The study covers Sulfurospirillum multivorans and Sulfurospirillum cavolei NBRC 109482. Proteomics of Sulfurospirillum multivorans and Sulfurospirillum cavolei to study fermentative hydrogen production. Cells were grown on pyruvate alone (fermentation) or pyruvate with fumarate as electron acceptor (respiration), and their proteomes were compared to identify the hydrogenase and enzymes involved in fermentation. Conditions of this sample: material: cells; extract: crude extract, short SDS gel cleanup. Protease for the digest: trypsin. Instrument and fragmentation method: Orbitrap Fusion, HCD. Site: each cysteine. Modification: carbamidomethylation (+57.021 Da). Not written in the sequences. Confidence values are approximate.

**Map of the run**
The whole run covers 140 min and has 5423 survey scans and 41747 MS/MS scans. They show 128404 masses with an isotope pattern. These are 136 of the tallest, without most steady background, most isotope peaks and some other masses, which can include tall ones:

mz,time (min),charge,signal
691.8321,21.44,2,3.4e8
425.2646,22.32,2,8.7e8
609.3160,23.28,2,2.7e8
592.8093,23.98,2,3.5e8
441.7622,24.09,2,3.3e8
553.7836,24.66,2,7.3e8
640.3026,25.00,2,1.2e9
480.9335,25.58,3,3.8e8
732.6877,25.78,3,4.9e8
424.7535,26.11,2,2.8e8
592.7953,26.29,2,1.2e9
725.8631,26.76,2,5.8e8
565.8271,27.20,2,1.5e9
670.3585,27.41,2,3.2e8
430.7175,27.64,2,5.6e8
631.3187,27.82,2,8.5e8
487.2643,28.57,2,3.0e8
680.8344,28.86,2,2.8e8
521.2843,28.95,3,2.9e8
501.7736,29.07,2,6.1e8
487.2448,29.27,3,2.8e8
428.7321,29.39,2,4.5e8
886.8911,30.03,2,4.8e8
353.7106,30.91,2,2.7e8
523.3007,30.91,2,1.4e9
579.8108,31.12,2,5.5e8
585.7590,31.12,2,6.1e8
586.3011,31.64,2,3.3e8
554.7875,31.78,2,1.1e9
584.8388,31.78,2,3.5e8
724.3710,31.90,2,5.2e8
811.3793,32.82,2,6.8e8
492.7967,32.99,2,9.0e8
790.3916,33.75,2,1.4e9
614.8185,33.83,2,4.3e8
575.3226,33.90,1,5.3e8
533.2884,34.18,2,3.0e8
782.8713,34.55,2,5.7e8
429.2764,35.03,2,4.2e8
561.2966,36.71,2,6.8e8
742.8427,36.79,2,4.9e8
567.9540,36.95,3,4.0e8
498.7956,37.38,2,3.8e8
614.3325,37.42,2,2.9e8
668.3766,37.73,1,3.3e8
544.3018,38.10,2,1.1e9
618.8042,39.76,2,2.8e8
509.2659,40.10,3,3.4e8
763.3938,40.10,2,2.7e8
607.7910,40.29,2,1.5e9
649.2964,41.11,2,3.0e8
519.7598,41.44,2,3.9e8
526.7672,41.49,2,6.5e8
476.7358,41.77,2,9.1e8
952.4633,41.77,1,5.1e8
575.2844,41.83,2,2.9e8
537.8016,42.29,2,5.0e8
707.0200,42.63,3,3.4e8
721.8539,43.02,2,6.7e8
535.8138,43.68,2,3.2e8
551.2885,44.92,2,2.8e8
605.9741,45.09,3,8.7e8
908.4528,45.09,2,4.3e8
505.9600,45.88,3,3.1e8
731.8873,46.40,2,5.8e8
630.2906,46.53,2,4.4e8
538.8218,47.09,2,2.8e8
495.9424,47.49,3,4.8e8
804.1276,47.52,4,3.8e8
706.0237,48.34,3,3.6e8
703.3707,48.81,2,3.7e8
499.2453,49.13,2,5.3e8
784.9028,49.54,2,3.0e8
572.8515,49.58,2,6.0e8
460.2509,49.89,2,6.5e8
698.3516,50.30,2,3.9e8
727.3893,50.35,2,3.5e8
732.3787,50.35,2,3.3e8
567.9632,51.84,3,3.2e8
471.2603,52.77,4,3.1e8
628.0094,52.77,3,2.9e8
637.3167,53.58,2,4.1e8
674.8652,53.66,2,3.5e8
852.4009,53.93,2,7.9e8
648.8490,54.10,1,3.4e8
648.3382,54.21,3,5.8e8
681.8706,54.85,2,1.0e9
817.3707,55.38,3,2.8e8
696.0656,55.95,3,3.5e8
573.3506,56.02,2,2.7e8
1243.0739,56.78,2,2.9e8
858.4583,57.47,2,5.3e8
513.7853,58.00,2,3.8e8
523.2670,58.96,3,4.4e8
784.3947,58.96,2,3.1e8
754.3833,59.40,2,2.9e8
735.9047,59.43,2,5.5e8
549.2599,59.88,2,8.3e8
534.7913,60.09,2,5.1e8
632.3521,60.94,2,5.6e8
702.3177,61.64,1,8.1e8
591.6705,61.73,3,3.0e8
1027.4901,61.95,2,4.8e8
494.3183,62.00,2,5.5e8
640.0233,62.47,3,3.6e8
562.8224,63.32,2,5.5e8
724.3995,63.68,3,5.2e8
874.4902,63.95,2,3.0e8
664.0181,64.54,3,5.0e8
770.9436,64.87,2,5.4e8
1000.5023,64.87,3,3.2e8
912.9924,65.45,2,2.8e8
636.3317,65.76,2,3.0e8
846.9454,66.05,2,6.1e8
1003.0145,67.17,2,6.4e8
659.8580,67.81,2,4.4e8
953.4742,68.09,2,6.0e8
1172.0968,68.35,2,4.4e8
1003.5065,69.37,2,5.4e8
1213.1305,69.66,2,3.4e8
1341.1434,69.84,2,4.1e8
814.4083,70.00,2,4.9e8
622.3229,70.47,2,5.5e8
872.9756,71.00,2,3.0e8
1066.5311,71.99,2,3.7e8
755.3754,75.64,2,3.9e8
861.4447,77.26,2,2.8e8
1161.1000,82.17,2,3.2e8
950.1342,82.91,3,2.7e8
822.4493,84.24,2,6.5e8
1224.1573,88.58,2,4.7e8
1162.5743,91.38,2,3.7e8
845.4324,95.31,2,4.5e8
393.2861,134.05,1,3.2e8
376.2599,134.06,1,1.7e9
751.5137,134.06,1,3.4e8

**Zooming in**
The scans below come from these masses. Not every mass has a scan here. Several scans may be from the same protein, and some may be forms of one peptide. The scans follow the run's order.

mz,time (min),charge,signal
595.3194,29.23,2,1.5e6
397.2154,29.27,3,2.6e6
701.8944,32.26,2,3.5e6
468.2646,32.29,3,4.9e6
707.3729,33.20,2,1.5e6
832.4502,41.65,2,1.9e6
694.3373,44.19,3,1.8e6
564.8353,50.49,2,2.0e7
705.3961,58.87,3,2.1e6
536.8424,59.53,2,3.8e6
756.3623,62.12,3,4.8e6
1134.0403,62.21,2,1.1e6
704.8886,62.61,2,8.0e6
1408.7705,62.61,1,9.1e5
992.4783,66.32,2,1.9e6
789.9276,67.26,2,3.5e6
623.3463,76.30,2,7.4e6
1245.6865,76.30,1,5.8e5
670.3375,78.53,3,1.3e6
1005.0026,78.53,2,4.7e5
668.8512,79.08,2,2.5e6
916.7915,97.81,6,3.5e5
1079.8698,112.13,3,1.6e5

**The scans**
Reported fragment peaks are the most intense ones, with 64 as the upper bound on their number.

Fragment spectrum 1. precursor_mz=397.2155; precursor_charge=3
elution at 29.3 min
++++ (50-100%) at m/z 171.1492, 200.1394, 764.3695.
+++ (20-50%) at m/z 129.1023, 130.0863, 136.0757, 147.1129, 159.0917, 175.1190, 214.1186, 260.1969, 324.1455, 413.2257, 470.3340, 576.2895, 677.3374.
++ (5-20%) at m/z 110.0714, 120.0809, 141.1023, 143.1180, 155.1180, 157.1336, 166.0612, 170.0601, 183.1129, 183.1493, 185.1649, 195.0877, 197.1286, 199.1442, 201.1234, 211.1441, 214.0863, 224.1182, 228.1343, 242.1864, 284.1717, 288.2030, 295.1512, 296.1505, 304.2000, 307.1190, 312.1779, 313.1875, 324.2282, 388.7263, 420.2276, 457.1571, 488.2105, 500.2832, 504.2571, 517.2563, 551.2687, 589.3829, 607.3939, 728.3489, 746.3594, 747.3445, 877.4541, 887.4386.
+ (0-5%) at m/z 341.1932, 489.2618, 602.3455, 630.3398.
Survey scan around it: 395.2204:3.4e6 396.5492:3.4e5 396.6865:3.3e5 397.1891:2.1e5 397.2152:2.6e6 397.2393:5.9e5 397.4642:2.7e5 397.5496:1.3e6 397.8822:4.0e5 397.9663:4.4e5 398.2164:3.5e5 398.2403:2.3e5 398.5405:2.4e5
Peptide: VVNISTYTHR
How sure: 85%
Not ruled out: VVNLSTYTHR, probability 15%
Source protein: Nitrate reductase (napA, A0AA86AK62)
Assigned peaks (first sequence): 110.0714 [imm H], 136.0757 [imm Y], 171.1492 [a(2)], 175.1190 [y(1)], 199.1442 [b(2)], 295.1512 [y(2)-NH3], 312.1779 [y(2)], 313.1875 [b(3)], 413.2257 [y(3)], 576.2895 [y(4)], 677.3374 [y(5)], 746.3594 [y(6)-H2O], 747.3445 [y(6)-NH3], 764.3695 [y(6)], 877.4541 [y(7)]

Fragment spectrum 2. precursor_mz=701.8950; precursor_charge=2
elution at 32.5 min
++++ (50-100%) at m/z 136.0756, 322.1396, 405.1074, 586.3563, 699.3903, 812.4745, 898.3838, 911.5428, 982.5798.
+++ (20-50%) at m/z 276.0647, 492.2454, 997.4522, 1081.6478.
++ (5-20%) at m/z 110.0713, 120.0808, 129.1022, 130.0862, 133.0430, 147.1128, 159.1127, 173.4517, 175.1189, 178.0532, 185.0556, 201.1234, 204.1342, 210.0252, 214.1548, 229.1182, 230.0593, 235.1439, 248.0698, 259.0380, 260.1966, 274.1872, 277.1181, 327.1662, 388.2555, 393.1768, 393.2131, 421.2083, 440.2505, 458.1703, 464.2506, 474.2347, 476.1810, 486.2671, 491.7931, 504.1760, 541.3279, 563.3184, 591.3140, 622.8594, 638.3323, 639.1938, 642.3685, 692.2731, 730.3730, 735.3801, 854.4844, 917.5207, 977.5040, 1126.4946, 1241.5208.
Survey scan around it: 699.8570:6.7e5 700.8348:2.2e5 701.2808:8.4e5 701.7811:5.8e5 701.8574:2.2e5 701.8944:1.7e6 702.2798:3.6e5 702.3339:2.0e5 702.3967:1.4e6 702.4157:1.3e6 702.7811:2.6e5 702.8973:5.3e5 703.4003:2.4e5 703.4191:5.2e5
Peptide: TGYVAVIGRPNAGK
How sure: 99%
Source protein: GTPase Era (era, A0AA86AL93)
Assigned peaks: 129.1022 [y(1)-H2O], 130.0862 [y(1)-NH3], 136.0756 [imm Y], 147.1128 [y(1)], 204.1342 [y(2)], 322.1396 [b(3)], 393.2131 [a(4)], 421.2083 [b(4)], 464.2506 [a(5)], 474.2347 [b(5)-H2O], 486.2671 [y(5)], 491.7931 [y(10)(2+)], 492.2454 [b(5)], 541.3279 [y(11)(2+)], 563.3184 [a(6)], 591.3140 [b(6)], 622.8594 [y(12)(2+)], 642.3685 [y(6)], 699.3903 [y(7)], 812.4745 [y(8)], 911.5428 [y(9)], 917.5207 [b(9)], 982.5798 [y(10)], 1081.6478 [y(11)]

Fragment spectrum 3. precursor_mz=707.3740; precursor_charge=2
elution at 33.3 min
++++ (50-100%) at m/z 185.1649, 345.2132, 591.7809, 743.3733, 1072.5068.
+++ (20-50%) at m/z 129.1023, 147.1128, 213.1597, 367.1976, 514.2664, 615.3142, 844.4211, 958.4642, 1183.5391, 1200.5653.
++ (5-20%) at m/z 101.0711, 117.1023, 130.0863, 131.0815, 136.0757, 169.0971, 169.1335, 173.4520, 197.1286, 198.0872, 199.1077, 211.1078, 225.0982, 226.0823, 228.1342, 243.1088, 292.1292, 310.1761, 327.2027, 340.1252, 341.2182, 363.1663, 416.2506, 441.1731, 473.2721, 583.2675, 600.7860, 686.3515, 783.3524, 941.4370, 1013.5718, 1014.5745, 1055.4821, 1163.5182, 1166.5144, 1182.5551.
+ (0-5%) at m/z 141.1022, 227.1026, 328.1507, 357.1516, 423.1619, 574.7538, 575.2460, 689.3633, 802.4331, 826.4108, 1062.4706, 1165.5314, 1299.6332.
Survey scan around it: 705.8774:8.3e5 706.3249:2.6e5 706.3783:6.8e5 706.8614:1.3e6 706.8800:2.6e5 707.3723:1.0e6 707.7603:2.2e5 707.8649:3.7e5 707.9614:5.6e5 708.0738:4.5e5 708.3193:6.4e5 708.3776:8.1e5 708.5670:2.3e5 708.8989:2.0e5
Peptide: no confident match

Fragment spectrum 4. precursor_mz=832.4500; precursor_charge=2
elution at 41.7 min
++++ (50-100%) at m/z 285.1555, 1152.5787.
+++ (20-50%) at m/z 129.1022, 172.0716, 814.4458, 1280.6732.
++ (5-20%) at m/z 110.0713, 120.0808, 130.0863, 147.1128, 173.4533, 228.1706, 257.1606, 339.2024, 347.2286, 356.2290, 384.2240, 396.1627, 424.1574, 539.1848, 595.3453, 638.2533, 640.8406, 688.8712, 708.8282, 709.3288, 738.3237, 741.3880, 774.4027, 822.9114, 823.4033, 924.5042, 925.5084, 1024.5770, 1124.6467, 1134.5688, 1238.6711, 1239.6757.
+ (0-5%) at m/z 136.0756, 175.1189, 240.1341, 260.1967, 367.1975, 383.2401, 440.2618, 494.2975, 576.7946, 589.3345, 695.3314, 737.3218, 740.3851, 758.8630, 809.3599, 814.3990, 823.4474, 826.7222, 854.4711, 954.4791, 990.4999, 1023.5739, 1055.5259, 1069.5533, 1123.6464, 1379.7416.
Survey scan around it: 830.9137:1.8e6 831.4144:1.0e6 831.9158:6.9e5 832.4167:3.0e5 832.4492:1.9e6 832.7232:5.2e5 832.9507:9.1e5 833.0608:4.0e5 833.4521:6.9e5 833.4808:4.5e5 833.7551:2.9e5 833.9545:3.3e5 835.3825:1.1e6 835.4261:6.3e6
Peptide: GNLVKPTTEETFSLK
How sure: 99%
Source protein: Nitrate reductase (napA, A0AA86AK62)
Assigned peaks: 120.0808 [imm F], 129.1022 [y(1)-H2O], 130.0863 [y(1)-NH3], 147.1128 [y(1)], 172.0716 [b(2)], 228.1706 [int. VK], 257.1606 [a(3)], 260.1967 [y(2)], 285.1555 [b(3)], 347.2286 [y(3)], 356.2290 [a(4)], 367.1975 [b(4)-NH3], 384.2240 [b(4)], 494.2975 [y(4)], 576.7946 [y(10)(2+)], 595.3453 [y(5)], 640.8406 [y(11)(2+)], 823.4474 [precursor-H2O(2+)], 954.4791 [y(8)], 1055.5259 [y(9)], 1069.5533 [b(10)], 1134.5688 [y(10)-H2O], 1152.5787 [y(10)], 1280.6732 [y(11)], 1379.7416 [y(12)]
Another precursor seems to contribute: DGNHDVVAINWGHVK/2 at m/z 830.91, with 383.2401 [y(3)], 424.1574 [b(4)], 440.2618 [y(4)], 539.1848 [b(5)], 638.2533 [b(6)], 737.3218 [b(7)], 740.3851 [y(6)], 924.5042 [y(8)], 1023.5739 [y(9)]

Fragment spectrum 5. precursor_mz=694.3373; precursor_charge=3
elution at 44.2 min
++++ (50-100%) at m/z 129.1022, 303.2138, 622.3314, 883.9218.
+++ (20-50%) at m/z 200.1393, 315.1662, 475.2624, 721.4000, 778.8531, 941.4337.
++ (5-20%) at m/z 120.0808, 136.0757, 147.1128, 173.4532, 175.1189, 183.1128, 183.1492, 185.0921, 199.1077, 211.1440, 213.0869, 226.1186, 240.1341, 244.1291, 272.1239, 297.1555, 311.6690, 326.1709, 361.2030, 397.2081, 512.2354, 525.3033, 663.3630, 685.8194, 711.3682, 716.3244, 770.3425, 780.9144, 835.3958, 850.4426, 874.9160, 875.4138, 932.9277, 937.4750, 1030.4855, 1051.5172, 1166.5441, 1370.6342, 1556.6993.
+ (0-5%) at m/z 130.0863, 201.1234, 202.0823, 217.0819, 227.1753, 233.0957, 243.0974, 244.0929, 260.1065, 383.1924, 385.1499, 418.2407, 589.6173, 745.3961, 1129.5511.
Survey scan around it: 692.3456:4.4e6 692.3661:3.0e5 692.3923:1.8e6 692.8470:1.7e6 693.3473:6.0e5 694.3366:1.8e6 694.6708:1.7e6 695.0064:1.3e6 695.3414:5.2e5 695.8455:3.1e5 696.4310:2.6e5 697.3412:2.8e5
Peptide: AKDPIGEGFDNSEVFGDKR
How sure: 99%
Source protein: Nitrate reductase (napA, A0AA86AK62)
Assigned peaks: 120.0808 [imm F], 175.1189 [y(1)], 183.1128 [b(2)-NH3], 183.1492 [int. PI-CO], 185.0921 [int. DP-CO], 200.1393 [b(2)], 202.0823 [int. NS], 211.1440 [int. PI], 213.0869 [int. DP], 217.0819 [int. SE], 244.0929 [int. GEG], 244.1291 [int. KD], 297.1555 [b(3)-H2O], 303.2138 [y(2)], 311.6690 [y(5)(2+)], 315.1662 [b(3)], 326.1709 [int. DPI], 361.2030 [y(6)(2+)], 383.1924 [int. DPIG], 397.2081 [int. PIGE], 418.2407 [y(3)], 475.2624 [y(4)], 525.3033 [b(5)], 589.6173 [y(16)(3+)], 622.3314 [y(5)], 685.8194 [y(12)(2+)], 711.3682 [b(7)], 721.4000 [y(6)], 770.3425 [y(14)-NH3(2+)], 778.8531 [y(14)(2+)], 835.3958 [y(15)(2+)], 850.4426 [y(7)], 874.9160 [y(16)-H2O(2+)], 875.4138 [y(16)-NH3(2+)], 883.9218 [y(16)(2+)], 932.9277 [y(17)-NH3(2+)], 937.4750 [y(8)], 941.4337 [y(17)(2+)], 1030.4855 [b(10)], 1051.5172 [y(9)], 1166.5441 [y(10)], 1370.6342 [y(12)], 1556.6993 [y(14)]

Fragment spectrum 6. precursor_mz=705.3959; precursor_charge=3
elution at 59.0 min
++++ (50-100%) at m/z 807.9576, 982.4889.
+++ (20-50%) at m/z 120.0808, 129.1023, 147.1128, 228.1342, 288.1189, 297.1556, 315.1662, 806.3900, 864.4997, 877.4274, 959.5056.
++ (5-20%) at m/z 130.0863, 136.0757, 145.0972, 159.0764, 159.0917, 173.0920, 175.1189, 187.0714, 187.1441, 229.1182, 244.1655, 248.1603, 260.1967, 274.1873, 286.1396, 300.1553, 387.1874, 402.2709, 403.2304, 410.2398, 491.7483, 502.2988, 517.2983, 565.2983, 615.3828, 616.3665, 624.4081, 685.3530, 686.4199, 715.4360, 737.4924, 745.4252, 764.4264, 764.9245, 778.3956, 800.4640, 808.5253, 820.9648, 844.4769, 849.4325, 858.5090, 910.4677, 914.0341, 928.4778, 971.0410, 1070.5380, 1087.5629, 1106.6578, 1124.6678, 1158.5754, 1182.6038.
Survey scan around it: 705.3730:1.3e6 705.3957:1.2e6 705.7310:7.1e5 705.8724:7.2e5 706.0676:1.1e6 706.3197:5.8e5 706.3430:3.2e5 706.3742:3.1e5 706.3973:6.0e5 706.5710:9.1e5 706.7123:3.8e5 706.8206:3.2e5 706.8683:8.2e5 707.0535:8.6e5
Peptide: TGEVLPEGTRGELVITTLTK
How sure: 90%
Source protein: Phenylacetate-coenzyme A ligase (paaK1, A0AA86ALU8)
Assigned peaks: 129.1023 [y(1)-H2O], 130.0863 [y(1)-NH3], 147.1128 [y(1)], 159.0764 [b(2)], 248.1603 [y(2)], 286.1396 [int. GEV], 288.1189 [b(3)], 300.1553 [int. GEL], 387.1874 [b(4)], 807.9576 [y(15)(2+)], 864.4997 [y(16)(2+)], 914.0341 [y(17)(2+)]

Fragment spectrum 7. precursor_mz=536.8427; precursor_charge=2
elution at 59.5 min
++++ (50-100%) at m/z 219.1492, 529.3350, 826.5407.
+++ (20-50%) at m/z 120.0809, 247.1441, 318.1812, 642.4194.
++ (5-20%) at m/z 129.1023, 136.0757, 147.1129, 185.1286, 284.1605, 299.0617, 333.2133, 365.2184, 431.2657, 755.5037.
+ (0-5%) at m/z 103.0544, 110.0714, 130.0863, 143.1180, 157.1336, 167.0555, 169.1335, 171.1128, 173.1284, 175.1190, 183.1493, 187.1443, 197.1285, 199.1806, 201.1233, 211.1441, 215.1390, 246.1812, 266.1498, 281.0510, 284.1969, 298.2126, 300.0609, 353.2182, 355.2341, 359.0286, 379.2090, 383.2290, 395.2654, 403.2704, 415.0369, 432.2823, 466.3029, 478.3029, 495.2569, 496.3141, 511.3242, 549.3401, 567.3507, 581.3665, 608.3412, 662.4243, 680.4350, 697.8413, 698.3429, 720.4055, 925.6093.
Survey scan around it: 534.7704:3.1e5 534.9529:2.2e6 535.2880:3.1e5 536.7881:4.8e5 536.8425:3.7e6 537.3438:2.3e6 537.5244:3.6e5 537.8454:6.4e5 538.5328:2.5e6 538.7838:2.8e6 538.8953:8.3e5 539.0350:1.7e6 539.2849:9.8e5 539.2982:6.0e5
Peptide: FVALIPVSVK
How sure: 99%
Source protein: GTPase Era (era, A0AA86AL93)
Assigned peaks: 120.0809 [imm F], 129.1023 [y(1)-H2O], 130.0863 [y(1)-NH3], 143.1180 [int. VA-CO], 147.1129 [y(1)], 157.1336 [int. AL-CO], 169.1335 [int. PV-CO], 171.1128 [int. VA], 183.1493 [int. IP-CO], 185.1286 [int. AL], 197.1285 [int. PV], 211.1441 [int. IP], 219.1492 [a(2)], 246.1812 [y(2)], 247.1441 [b(2)], 266.1498 [int. PVS-H2O], 284.1605 [int. PVS], 284.1969 [int. VAL], 298.2126 [int. ALI], 318.1812 [b(3)], 333.2133 [y(3)], 383.2290 [int. PVSV], 395.2654 [int. ALIP], 403.2704 [a(4)], 431.2657 [b(4)], 432.2823 [y(4)], 511.3242 [y(5)-H2O], 529.3350 [y(5)], 642.4194 [y(6)], 755.5037 [y(7)], 826.5407 [y(8)], 925.6093 [y(9)]

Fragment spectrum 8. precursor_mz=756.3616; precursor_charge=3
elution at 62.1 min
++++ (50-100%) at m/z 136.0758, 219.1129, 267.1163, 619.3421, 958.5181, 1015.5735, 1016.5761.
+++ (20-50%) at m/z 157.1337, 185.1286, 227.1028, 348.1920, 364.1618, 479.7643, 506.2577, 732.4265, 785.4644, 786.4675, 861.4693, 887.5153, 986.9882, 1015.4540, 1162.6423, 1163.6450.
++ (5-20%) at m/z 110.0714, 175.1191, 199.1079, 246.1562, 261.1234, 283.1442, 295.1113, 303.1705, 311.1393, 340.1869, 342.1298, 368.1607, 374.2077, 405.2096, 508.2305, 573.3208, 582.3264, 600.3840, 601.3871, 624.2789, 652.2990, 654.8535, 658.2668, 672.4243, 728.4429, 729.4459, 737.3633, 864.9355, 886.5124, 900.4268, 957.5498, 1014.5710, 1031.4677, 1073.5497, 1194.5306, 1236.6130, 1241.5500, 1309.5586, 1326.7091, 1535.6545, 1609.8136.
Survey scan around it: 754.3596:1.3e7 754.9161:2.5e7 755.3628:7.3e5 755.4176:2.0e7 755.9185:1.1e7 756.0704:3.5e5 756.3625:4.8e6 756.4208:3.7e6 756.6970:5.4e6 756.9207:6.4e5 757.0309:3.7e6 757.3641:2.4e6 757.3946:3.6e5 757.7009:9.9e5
Peptide: YMPEHPYLYDPEILTTER
How sure: 99%
Source protein: GTPase Era (era, A0AA86AL93)
Assigned peaks: 110.0714 [imm H], 136.0758 [imm Y], 175.1191 [y(1)], 199.1079 [int. PE-CO], 227.1028 [int. PE], 261.1234 [int. PY], 267.1163 [a(2)], 295.1113 [b(2)], 340.1869 [int. PEI], 342.1298 [int. DPE], 364.1618 [int. PEH], 374.2077 [int. PYL], 405.2096 [y(3)], 479.7643 [y(8)(2+)], 506.2577 [y(4)], 619.3421 [y(5)], 624.2789 [int. PEHPY], 652.2990 [int. PYLYD], 658.2668 [b(5)], 732.4265 [y(6)], 737.3633 [int. PEHPYL], 861.4693 [y(7)], 864.9355 [y(14)-H2O(2+)], 958.5181 [y(8)], 986.9882 [y(16)(2+)], 1031.4677 [b(8)], 1073.5497 [y(9)], 1194.5306 [b(9)], 1236.6130 [y(10)], 1309.5586 [b(10)], 1535.6545 [b(12)], 1609.8136 [y(13)]
Another precursor seems to contribute: AIYFGATGGAGALLAR/2 at m/z 754.92, with 185.1286 [b(2)], 246.1562 [y(2)], 348.1920 [b(3)], 600.3840 [y(6)], 728.4429 [y(8)], 785.4644 [y(9)], 886.5124 [y(10)], 957.5498 [y(11)], 1014.5710 [y(12)]

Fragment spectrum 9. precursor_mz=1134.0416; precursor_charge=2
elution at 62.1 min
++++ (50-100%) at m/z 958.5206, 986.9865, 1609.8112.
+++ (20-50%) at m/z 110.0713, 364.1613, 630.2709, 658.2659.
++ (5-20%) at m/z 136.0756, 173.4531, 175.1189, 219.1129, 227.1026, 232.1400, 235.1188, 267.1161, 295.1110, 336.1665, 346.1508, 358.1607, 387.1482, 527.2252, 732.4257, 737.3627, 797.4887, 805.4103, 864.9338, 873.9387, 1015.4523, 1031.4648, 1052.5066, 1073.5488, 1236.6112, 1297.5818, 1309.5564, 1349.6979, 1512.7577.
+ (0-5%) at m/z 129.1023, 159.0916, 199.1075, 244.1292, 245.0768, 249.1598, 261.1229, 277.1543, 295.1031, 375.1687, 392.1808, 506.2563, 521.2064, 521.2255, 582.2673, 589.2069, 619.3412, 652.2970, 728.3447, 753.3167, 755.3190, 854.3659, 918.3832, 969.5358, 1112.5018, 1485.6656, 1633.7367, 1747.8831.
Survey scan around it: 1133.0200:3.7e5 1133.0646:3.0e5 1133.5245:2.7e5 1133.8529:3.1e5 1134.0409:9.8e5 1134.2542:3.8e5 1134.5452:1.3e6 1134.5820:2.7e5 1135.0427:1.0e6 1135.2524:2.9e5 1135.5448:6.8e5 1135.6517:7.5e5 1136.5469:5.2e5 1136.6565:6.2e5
The same neutral mass as scan 8, in a different charge state and at about the same time. The peaks in common include that scan's y(4), y(5), y(6), y(8), y(9), y(10), y(13) and y(16)(2+).
Peptide: YMPEHPYLYDPEILTTER
How sure: 99%
Source protein: GTPase Era (era, A0AA86AL93)
Assigned peaks: 110.0713 [imm H], 136.0756 [imm Y], 175.1189 [y(1)], 199.1075 [int. PE-CO], 227.1026 [int. PE], 235.1188 [int. HP], 261.1229 [int. PY], 267.1161 [a(2)], 295.1110 [b(2)], 346.1508 [int. PEH-H2O], 364.1613 [int. PEH], 506.2563 [y(4)], 521.2064 [b(4)], 527.2252 [int. EHPY], 619.3412 [y(5)], 630.2709 [a(5)], 652.2970 [int. PYLYD], 658.2659 [b(5)], 732.4257 [y(6)], 737.3627 [int. PEHPYL], 755.3190 [b(6)], 805.4103 [y(13)(2+)], 864.9338 [y(14)-H2O(2+)], 873.9387 [y(14)(2+)], 918.3832 [b(7)], 958.5206 [y(8)], 986.9865 [y(16)(2+)], 1031.4648 [b(8)], 1052.5066 [y(17)(2+)], 1073.5488 [y(9)], 1236.6112 [y(10)], 1309.5564 [b(10)], 1349.6979 [y(11)], 1512.7577 [y(12)], 1609.8112 [y(13)]
Another precursor seems to contribute: YIDEIFSTGQGTVTYENDGR/2 at m/z 1133.02, with 232.1400 [y(2)], 277.1543 [b(2)], 392.1808 [b(3)], 521.2255 [b(4)], 753.3167 [y(6)], 854.3659 [y(7)]

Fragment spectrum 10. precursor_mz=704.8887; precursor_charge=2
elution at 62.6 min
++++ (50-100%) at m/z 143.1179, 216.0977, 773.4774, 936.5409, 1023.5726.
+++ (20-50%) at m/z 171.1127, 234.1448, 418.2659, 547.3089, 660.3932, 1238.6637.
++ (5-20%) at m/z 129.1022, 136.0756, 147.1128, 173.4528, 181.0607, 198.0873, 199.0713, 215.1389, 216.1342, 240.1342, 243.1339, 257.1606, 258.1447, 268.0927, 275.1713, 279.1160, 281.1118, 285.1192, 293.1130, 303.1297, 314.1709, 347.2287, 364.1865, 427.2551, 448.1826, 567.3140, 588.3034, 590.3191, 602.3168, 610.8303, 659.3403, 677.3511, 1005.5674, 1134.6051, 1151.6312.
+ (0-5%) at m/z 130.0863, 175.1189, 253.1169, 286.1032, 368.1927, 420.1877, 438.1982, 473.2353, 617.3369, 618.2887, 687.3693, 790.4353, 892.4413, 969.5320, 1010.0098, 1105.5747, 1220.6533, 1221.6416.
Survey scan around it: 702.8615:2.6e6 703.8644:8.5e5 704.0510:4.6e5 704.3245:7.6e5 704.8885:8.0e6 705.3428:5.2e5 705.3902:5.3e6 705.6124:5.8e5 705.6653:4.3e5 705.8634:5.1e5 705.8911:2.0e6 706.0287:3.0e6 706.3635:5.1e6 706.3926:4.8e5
Peptide: GISQSYLLEAISK
How sure: 99%
Source protein: GTPase Era (era, A0AA86AL93)
Assigned peaks: 129.1022 [y(1)-H2O], 130.0863 [y(1)-NH3], 136.0756 [imm Y], 143.1179 [a(2)], 147.1128 [y(1)], 171.1127 [b(2)], 198.0873 [int. SQ-H2O], 215.1389 [int. LE-CO], 216.0977 [int. SQ], 216.1342 [y(2)-H2O], 234.1448 [y(2)], 240.1342 [b(3)-H2O], 243.1339 [int. LE], 258.1447 [b(3)], 285.1192 [int. SQS-H2O], 303.1297 [int. SQS], 314.1709 [int. LEA], 347.2287 [y(3)], 364.1865 [int. SYL], 368.1927 [b(4)-H2O], 418.2659 [y(4)], 427.2551 [int. LLEA], 473.2353 [b(5)], 547.3089 [y(5)], 567.3140 [y(10)-H2O(2+)], 610.8303 [y(11)-H2O(2+)], 618.2887 [b(6)-H2O], 660.3932 [y(6)], 773.4774 [y(7)], 936.5409 [y(8)], 1005.5674 [y(9)-H2O], 1023.5726 [y(9)], 1134.6051 [y(10)-NH3], 1151.6312 [y(10)], 1220.6533 [y(11)-H2O], 1221.6416 [y(11)-NH3], 1238.6637 [y(11)]

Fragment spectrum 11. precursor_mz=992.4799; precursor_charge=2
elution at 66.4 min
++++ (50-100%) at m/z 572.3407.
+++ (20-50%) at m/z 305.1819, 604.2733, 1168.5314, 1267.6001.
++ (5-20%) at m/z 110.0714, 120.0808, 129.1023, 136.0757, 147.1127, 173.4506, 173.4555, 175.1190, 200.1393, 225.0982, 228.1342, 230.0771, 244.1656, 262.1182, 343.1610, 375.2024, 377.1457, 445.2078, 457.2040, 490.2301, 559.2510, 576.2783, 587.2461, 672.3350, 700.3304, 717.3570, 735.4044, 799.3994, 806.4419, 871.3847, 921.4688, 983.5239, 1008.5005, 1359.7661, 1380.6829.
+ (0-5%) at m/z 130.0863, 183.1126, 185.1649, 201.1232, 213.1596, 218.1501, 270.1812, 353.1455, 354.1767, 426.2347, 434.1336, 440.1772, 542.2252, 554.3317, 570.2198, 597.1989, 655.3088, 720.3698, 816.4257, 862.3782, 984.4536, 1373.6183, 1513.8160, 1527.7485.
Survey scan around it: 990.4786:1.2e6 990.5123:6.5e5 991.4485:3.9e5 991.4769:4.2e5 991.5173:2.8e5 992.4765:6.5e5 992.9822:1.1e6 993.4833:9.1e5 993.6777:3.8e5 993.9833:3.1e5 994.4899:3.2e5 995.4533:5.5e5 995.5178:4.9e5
Peptide: NLDNFIVCSDAYPGISAK
How sure: 99%
Source protein: Nitrate reductase (napA, A0AA86AK62)
Assigned peaks: 120.0808 [imm F], 129.1023 [y(1)-H2O], 130.0863 [y(1)-NH3], 136.0757 [imm Y], 147.1127 [y(1)], 185.1649 [int. IV-CO], 200.1393 [a(2)], 201.1232 [y(2)-NH3], 213.1596 [int. IV], 218.1501 [y(2)], 228.1342 [b(2)], 230.0771 [int. DN], 262.1182 [int. NF], 305.1819 [y(3)], 343.1610 [b(3)], 375.2024 [int. NFI], 377.1457 [int. DNF], 426.2347 [int. PGISA], 434.1336 [int. CSDA], 440.1772 [b(4)-NH3], 457.2040 [b(4)], 490.2301 [int. LDNF], 554.3317 [y(6)-H2O], 572.3407 [y(6)], 576.2783 [a(5)], 587.2461 [b(5)-NH3], 604.2733 [b(5)], 700.3304 [b(6)-NH3], 717.3570 [b(6)], 735.4044 [y(7)], 799.3994 [b(7)-NH3], 806.4419 [y(8)], 816.4257 [b(7)], 921.4688 [y(9)], 1008.5005 [y(10)], 1168.5314 [y(11)], 1267.6001 [y(12)], 1380.6829 [y(13)], 1527.7485 [y(14)]

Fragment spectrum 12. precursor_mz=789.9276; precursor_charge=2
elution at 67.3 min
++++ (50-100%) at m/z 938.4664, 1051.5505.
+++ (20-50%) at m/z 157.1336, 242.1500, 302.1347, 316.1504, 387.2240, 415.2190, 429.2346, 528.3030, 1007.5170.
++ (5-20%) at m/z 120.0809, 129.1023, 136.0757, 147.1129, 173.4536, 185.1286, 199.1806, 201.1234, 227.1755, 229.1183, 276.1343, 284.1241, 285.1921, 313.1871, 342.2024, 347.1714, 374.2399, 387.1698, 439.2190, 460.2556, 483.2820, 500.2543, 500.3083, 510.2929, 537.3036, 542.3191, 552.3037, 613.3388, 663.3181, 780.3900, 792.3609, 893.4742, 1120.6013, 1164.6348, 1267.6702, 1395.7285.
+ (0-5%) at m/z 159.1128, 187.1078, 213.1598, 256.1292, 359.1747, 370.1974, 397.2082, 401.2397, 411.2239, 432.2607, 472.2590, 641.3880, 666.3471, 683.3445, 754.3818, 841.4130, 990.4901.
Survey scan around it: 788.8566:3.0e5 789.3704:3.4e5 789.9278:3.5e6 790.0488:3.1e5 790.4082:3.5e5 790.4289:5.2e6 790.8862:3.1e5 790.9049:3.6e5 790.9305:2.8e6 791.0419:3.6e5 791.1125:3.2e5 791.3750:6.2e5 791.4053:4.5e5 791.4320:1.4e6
Peptide: VSDLILPSAMIYEK
How sure: 99%
Source protein: Nitrate reductase (napA, A0AA86AK62)
Assigned peaks: 129.1023 [y(1)-H2O], 136.0757 [imm Y], 147.1129 [y(1)], 159.1128 [a(2)], 187.1078 [b(2)], 199.1806 [int. LI-CO], 201.1234 [int. DL-CO], 227.1755 [int. LI], 229.1183 [int. DL], 256.1292 [int. PSA], 284.1241 [b(3)-H2O], 302.1347 [b(3)], 316.1504 [int. SDL], 342.2024 [int. DLI], 387.1698 [int. PSAM], 387.2240 [a(4)], 397.2082 [b(4)-H2O], 415.2190 [b(4)], 429.2346 [int. SDLI], 439.2190 [y(3)], 500.2543 [int. PSAMI], 500.3083 [a(5)], 510.2929 [b(5)-H2O], 528.3030 [b(5)], 552.3037 [y(4)], 641.3880 [b(6)], 663.3181 [int. PSAMIY], 683.3445 [y(5)], 754.3818 [y(6)], 841.4130 [y(7)], 938.4664 [y(8)], 1051.5505 [y(9)], 1164.6348 [y(10)]

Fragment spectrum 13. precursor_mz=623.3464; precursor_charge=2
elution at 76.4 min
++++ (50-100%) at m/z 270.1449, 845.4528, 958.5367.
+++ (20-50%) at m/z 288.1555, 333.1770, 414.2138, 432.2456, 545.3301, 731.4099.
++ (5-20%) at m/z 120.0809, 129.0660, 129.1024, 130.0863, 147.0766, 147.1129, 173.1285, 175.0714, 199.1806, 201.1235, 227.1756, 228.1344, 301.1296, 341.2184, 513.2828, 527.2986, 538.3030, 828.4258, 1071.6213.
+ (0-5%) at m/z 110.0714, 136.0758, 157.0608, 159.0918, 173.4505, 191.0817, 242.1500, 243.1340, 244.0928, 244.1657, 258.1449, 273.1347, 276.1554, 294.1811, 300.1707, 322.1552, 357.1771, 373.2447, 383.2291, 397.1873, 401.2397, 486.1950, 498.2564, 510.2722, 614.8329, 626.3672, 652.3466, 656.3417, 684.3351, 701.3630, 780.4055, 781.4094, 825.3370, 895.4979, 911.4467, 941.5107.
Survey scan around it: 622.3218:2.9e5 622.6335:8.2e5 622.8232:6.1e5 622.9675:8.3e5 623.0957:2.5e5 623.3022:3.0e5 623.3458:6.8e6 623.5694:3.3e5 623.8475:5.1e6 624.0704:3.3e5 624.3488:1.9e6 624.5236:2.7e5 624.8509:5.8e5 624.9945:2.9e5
Peptide: SSLLNWLVGEK
How sure: 99%
Source protein: GTPase Era (era, A0AA86AL93)
Assigned peaks: 129.1024 [y(1)-H2O], 130.0863 [y(1)-NH3], 147.0766 [a(2)], 147.1129 [y(1)], 157.0608 [b(2)-H2O], 159.0918 [imm W], 173.1285 [int. SL-CO], 175.0714 [b(2)], 199.1806 [int. LL-CO], 201.1235 [int. SL], 227.1756 [int. LL], 228.1344 [int. LN], 258.1449 [y(2)-H2O], 270.1449 [b(3)-H2O], 273.1347 [int. NW-CO], 276.1554 [y(2)], 288.1555 [b(3)], 300.1707 [int. WL], 301.1296 [int. NW], 333.1770 [y(3)], 341.2184 [int. LLN], 373.2447 [a(4)], 383.2291 [b(4)-H2O], 401.2397 [b(4)], 414.2138 [int. LNW], 432.2456 [y(4)], 498.2564 [b(5)-NH3], 513.2828 [int. NWLV], 527.2986 [int. LLNW], 545.3301 [y(5)], 614.8329 [precursor-NH3(2+)], 684.3351 [b(6)-NH3], 701.3630 [b(6)], 731.4099 [y(6)], 828.4258 [y(7)-NH3], 845.4528 [y(7)], 895.4979 [b(8)-H2O], 941.5107 [y(8)-NH3], 958.5367 [y(8)], 1071.6213 [y(9)]
Another precursor seems to contribute: QNDQLNELMQNPFFK/3 at m/z 622.64, with 294.1811 [y(2)], 486.1950 [b(4)], 538.3030 [y(4)], 652.3466 [y(5)], 780.4055 [y(6)], 911.4467 [y(7)]

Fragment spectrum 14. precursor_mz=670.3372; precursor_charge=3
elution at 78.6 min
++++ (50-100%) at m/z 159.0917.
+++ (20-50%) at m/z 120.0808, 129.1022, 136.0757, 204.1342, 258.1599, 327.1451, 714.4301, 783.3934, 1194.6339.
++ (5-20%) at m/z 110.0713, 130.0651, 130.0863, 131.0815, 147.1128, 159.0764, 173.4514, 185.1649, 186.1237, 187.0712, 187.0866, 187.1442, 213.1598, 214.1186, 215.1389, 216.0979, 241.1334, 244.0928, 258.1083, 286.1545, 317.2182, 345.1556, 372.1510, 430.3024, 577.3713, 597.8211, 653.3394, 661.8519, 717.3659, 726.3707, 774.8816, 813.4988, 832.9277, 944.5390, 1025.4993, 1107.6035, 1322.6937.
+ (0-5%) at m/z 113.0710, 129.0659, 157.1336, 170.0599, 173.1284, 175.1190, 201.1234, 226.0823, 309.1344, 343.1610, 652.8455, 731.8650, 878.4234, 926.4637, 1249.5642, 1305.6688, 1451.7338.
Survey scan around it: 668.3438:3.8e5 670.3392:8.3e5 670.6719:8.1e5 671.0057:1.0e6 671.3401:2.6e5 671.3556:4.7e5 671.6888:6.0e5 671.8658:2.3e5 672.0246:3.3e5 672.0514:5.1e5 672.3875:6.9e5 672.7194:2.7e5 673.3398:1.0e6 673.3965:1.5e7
Peptide: GTWVNEQSYMVHFLLGK
How sure: 99%
Source protein: Nitrate reductase (napA, A0AA86AK62)
Assigned peaks: 110.0713 [imm H], 120.0808 [imm F], 129.1022 [y(1)-H2O], 130.0863 [y(1)-NH3], 131.0815 [a(2)], 136.0757 [imm Y], 147.1128 [y(1)], 159.0764 [b(2)], 159.0917 [imm W], 186.1237 [y(2)-H2O], 204.1342 [y(2)], 214.1186 [int. VN], 216.0979 [int. QS], 226.0823 [int. NE-H2O], 244.0928 [int. NE], 258.1083 [int. EQ], 258.1599 [int. WV-CO], 286.1545 [int. WV], 317.2182 [y(3)], 327.1451 [b(3)-H2O], 343.1610 [int. VNE], 345.1556 [b(3)], 372.1510 [int. NEQ], 430.3024 [y(4)], 577.3713 [y(5)], 597.8211 [y(10)(2+)], 652.8455 [y(11)-H2O(2+)], 653.3394 [y(11)-NH3(2+)], 661.8519 [y(11)(2+)], 714.4301 [y(6)], 717.3659 [y(12)-H2O(2+)], 726.3707 [y(12)(2+)], 774.8816 [y(13)-NH3(2+)], 783.3934 [y(13)(2+)], 813.4988 [y(7)], 832.9277 [y(14)(2+)], 944.5390 [y(8)], 1107.6035 [y(9)], 1194.6339 [y(10)], 1305.6688 [y(11)-NH3], 1322.6937 [y(11)], 1451.7338 [y(12)]

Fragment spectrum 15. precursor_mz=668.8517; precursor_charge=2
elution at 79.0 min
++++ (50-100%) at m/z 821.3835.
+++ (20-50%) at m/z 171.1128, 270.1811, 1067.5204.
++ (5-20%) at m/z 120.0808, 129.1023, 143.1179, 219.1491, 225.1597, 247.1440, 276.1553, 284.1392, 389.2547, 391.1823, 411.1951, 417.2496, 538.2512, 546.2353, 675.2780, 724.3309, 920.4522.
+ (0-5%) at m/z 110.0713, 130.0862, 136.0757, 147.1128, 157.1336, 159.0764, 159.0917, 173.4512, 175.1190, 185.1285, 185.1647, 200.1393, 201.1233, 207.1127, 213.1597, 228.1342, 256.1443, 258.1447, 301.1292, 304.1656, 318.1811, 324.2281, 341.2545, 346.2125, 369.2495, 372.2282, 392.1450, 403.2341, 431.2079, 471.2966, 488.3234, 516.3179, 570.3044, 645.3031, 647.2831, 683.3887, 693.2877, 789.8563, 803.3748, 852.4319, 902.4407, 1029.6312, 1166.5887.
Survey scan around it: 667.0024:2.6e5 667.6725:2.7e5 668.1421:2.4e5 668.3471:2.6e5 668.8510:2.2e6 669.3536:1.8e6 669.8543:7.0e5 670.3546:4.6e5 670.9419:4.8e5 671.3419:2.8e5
Peptide: GLVFVPWFDEK
How sure: 99%
Source protein: Nitrate reductase (napA, A0AA86AK62)
Assigned peaks: 120.0808 [imm F], 129.1023 [y(1)-H2O], 130.0862 [y(1)-NH3], 143.1179 [a(2)], 147.1128 [y(1)], 159.0917 [imm W], 171.1128 [b(2)], 185.1647 [int. LV-CO], 213.1597 [int. LV], 219.1491 [int. VF-CO], 247.1440 [int. VF], 256.1443 [int. PW-CO], 258.1447 [y(2)-H2O], 270.1811 [b(3)], 276.1553 [y(2)], 284.1392 [int. PW], 346.2125 [int. VFV], 389.2547 [a(4)], 391.1823 [y(3)], 392.1450 [int. FDE], 411.1951 [y(6)(2+)], 417.2496 [b(4)], 431.2079 [int. PWF], 488.3234 [a(5)], 516.3179 [b(5)], 538.2512 [y(4)], 546.2353 [int. PWFD], 675.2780 [int. PWFDE], 724.3309 [y(5)], 803.3748 [y(6)-H2O], 821.3835 [y(6)], 902.4407 [y(7)-H2O], 920.4522 [y(7)], 1067.5204 [y(8)], 1166.5887 [y(9)]

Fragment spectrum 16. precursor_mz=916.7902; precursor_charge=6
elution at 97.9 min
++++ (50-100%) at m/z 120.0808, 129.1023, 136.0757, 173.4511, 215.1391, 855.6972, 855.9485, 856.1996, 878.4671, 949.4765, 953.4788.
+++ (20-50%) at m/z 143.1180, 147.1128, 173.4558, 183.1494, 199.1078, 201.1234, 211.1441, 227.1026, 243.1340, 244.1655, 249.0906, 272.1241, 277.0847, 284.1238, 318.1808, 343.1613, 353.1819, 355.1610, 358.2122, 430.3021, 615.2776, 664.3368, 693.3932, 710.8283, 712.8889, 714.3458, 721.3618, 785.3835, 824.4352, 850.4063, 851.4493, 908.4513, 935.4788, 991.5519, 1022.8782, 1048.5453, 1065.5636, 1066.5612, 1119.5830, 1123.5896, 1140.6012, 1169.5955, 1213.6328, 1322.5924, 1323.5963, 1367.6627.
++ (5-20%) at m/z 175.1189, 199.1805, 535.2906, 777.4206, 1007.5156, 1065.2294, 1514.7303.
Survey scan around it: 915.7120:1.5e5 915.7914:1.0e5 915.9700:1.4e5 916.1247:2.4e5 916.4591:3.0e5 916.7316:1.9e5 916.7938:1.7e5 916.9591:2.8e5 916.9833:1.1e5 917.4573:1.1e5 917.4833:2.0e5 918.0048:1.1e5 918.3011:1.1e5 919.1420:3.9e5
Peptide: unknown

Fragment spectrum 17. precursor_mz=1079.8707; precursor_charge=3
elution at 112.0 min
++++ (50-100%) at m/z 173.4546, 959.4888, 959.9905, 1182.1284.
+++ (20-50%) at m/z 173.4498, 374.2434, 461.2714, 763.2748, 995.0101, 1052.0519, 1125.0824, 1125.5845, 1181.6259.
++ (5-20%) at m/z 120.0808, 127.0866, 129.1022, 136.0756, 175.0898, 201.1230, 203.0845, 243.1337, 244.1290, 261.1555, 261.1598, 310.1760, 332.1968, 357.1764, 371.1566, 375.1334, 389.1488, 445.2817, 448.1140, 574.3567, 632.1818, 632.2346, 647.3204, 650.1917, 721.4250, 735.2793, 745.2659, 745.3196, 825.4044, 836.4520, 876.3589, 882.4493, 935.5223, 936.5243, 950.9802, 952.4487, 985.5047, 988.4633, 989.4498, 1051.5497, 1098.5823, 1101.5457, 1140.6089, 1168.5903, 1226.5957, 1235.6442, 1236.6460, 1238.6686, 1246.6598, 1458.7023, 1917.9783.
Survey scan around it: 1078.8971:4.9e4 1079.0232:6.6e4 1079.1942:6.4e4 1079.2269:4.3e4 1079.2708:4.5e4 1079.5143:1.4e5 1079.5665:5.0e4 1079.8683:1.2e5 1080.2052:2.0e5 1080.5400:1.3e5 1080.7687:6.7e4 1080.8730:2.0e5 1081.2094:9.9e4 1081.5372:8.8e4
Peptide: AMGDCDLILFLAPASDALQHYVDFLSLNK
How sure: 99%
Source protein: GTPase Era (era, A0AA86AL93)
Assigned peaks: 120.0808 [imm F], 129.1022 [y(1)-H2O], 136.0756 [imm Y], 175.0898 [a(2)], 201.1230 [int. LS], 203.0845 [b(2)], 244.1290 [y(2)-NH3], 261.1555 [y(2)], 261.1598 [int. LF], 332.1968 [int. FLA], 371.1566 [int. PASD], 374.2434 [y(3)], 375.1334 [b(4)], 389.1488 [int. CDL], 445.2817 [int. LFLA], 448.1140 [int. GDCD], 461.2714 [y(4)], 574.3567 [y(5)], 632.1818 [b(6)-H2O], 650.1917 [b(6)], 721.4250 [y(6)], 735.2793 [a(7)], 745.2659 [b(7)-H2O], 763.2748 [b(7)], 836.4520 [y(7)], 876.3589 [b(8)], 935.5223 [y(8)], 950.9802 [y(17)-NH3(2+)], 959.4888 [y(17)(2+)], 959.9905 [y(17)(2+)+i], 989.4498 [b(9)], 995.0101 [y(18)(2+)], 1051.5497 [y(19)(2+)], 1052.0519 [y(19)(2+)+i], 1098.5823 [y(9)], 1125.0824 [y(20)(2+)], 1125.5845 [y(20)(2+)+i], 1181.6259 [y(21)(2+)], 1182.1284 [y(21)(2+)+i], 1235.6442 [y(10)], 1236.6460 [y(10)+i], 1917.9783 [y(17)]

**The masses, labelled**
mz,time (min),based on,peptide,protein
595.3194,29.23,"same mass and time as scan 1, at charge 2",VVNISTYTHR,napA
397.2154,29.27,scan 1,VVNISTYTHR,napA
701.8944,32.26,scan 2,TGYVAVIGRPNAGK,era
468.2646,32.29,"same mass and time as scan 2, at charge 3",TGYVAVIGRPNAGK,era
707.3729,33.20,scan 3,unknown,-
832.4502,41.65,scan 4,GNLVKPTTEETFSLK,napA
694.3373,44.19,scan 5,AKDPIGEGFDNSEVFGDKR,napA
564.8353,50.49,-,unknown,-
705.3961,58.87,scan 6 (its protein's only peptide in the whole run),TGEVLPEGTRGELVITTLTK,paaK1 (rests on one peptide)
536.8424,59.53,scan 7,FVALIPVSVK,era
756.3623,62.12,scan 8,YMPEHPYLYDPEILTTER,era
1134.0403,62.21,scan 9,YMPEHPYLYDPEILTTER,era
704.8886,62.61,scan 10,GISQSYLLEAISK,era
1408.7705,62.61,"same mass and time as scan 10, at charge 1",GISQSYLLEAISK,era
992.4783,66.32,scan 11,NLDNFIVCSDAYPGISAK,napA
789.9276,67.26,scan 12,VSDLILPSAMIYEK,napA
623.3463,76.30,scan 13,SSLLNWLVGEK,era
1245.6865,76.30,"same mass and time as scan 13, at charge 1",SSLLNWLVGEK,era
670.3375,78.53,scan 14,GTWVNEQSYMVHFLLGK,napA
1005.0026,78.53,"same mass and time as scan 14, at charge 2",GTWVNEQSYMVHFLLGK,napA
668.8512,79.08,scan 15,GLVFVPWFDEK,napA
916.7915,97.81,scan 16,unknown,-
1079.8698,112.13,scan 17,AMGDCDLILFLAPASDALQHYVDFLSLNK,era

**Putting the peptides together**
- Scans 1, 4, 5, 11, 12, 14 and 15: 7 peptides of Nitrate reductase (napA, A0AA86AK62). These scans cover residues 242-251, 432-448, 551-582, 669-687, 778-792 and 889-899 of its 929 residues.
- Scans 2, 7, 8, 9, 10, 13 and 17: 6 peptides of GTPase Era (era, A0AA86AL93). These scans cover residues 7-31, 83-111, 145-154 and 156-186 of its 296 residues.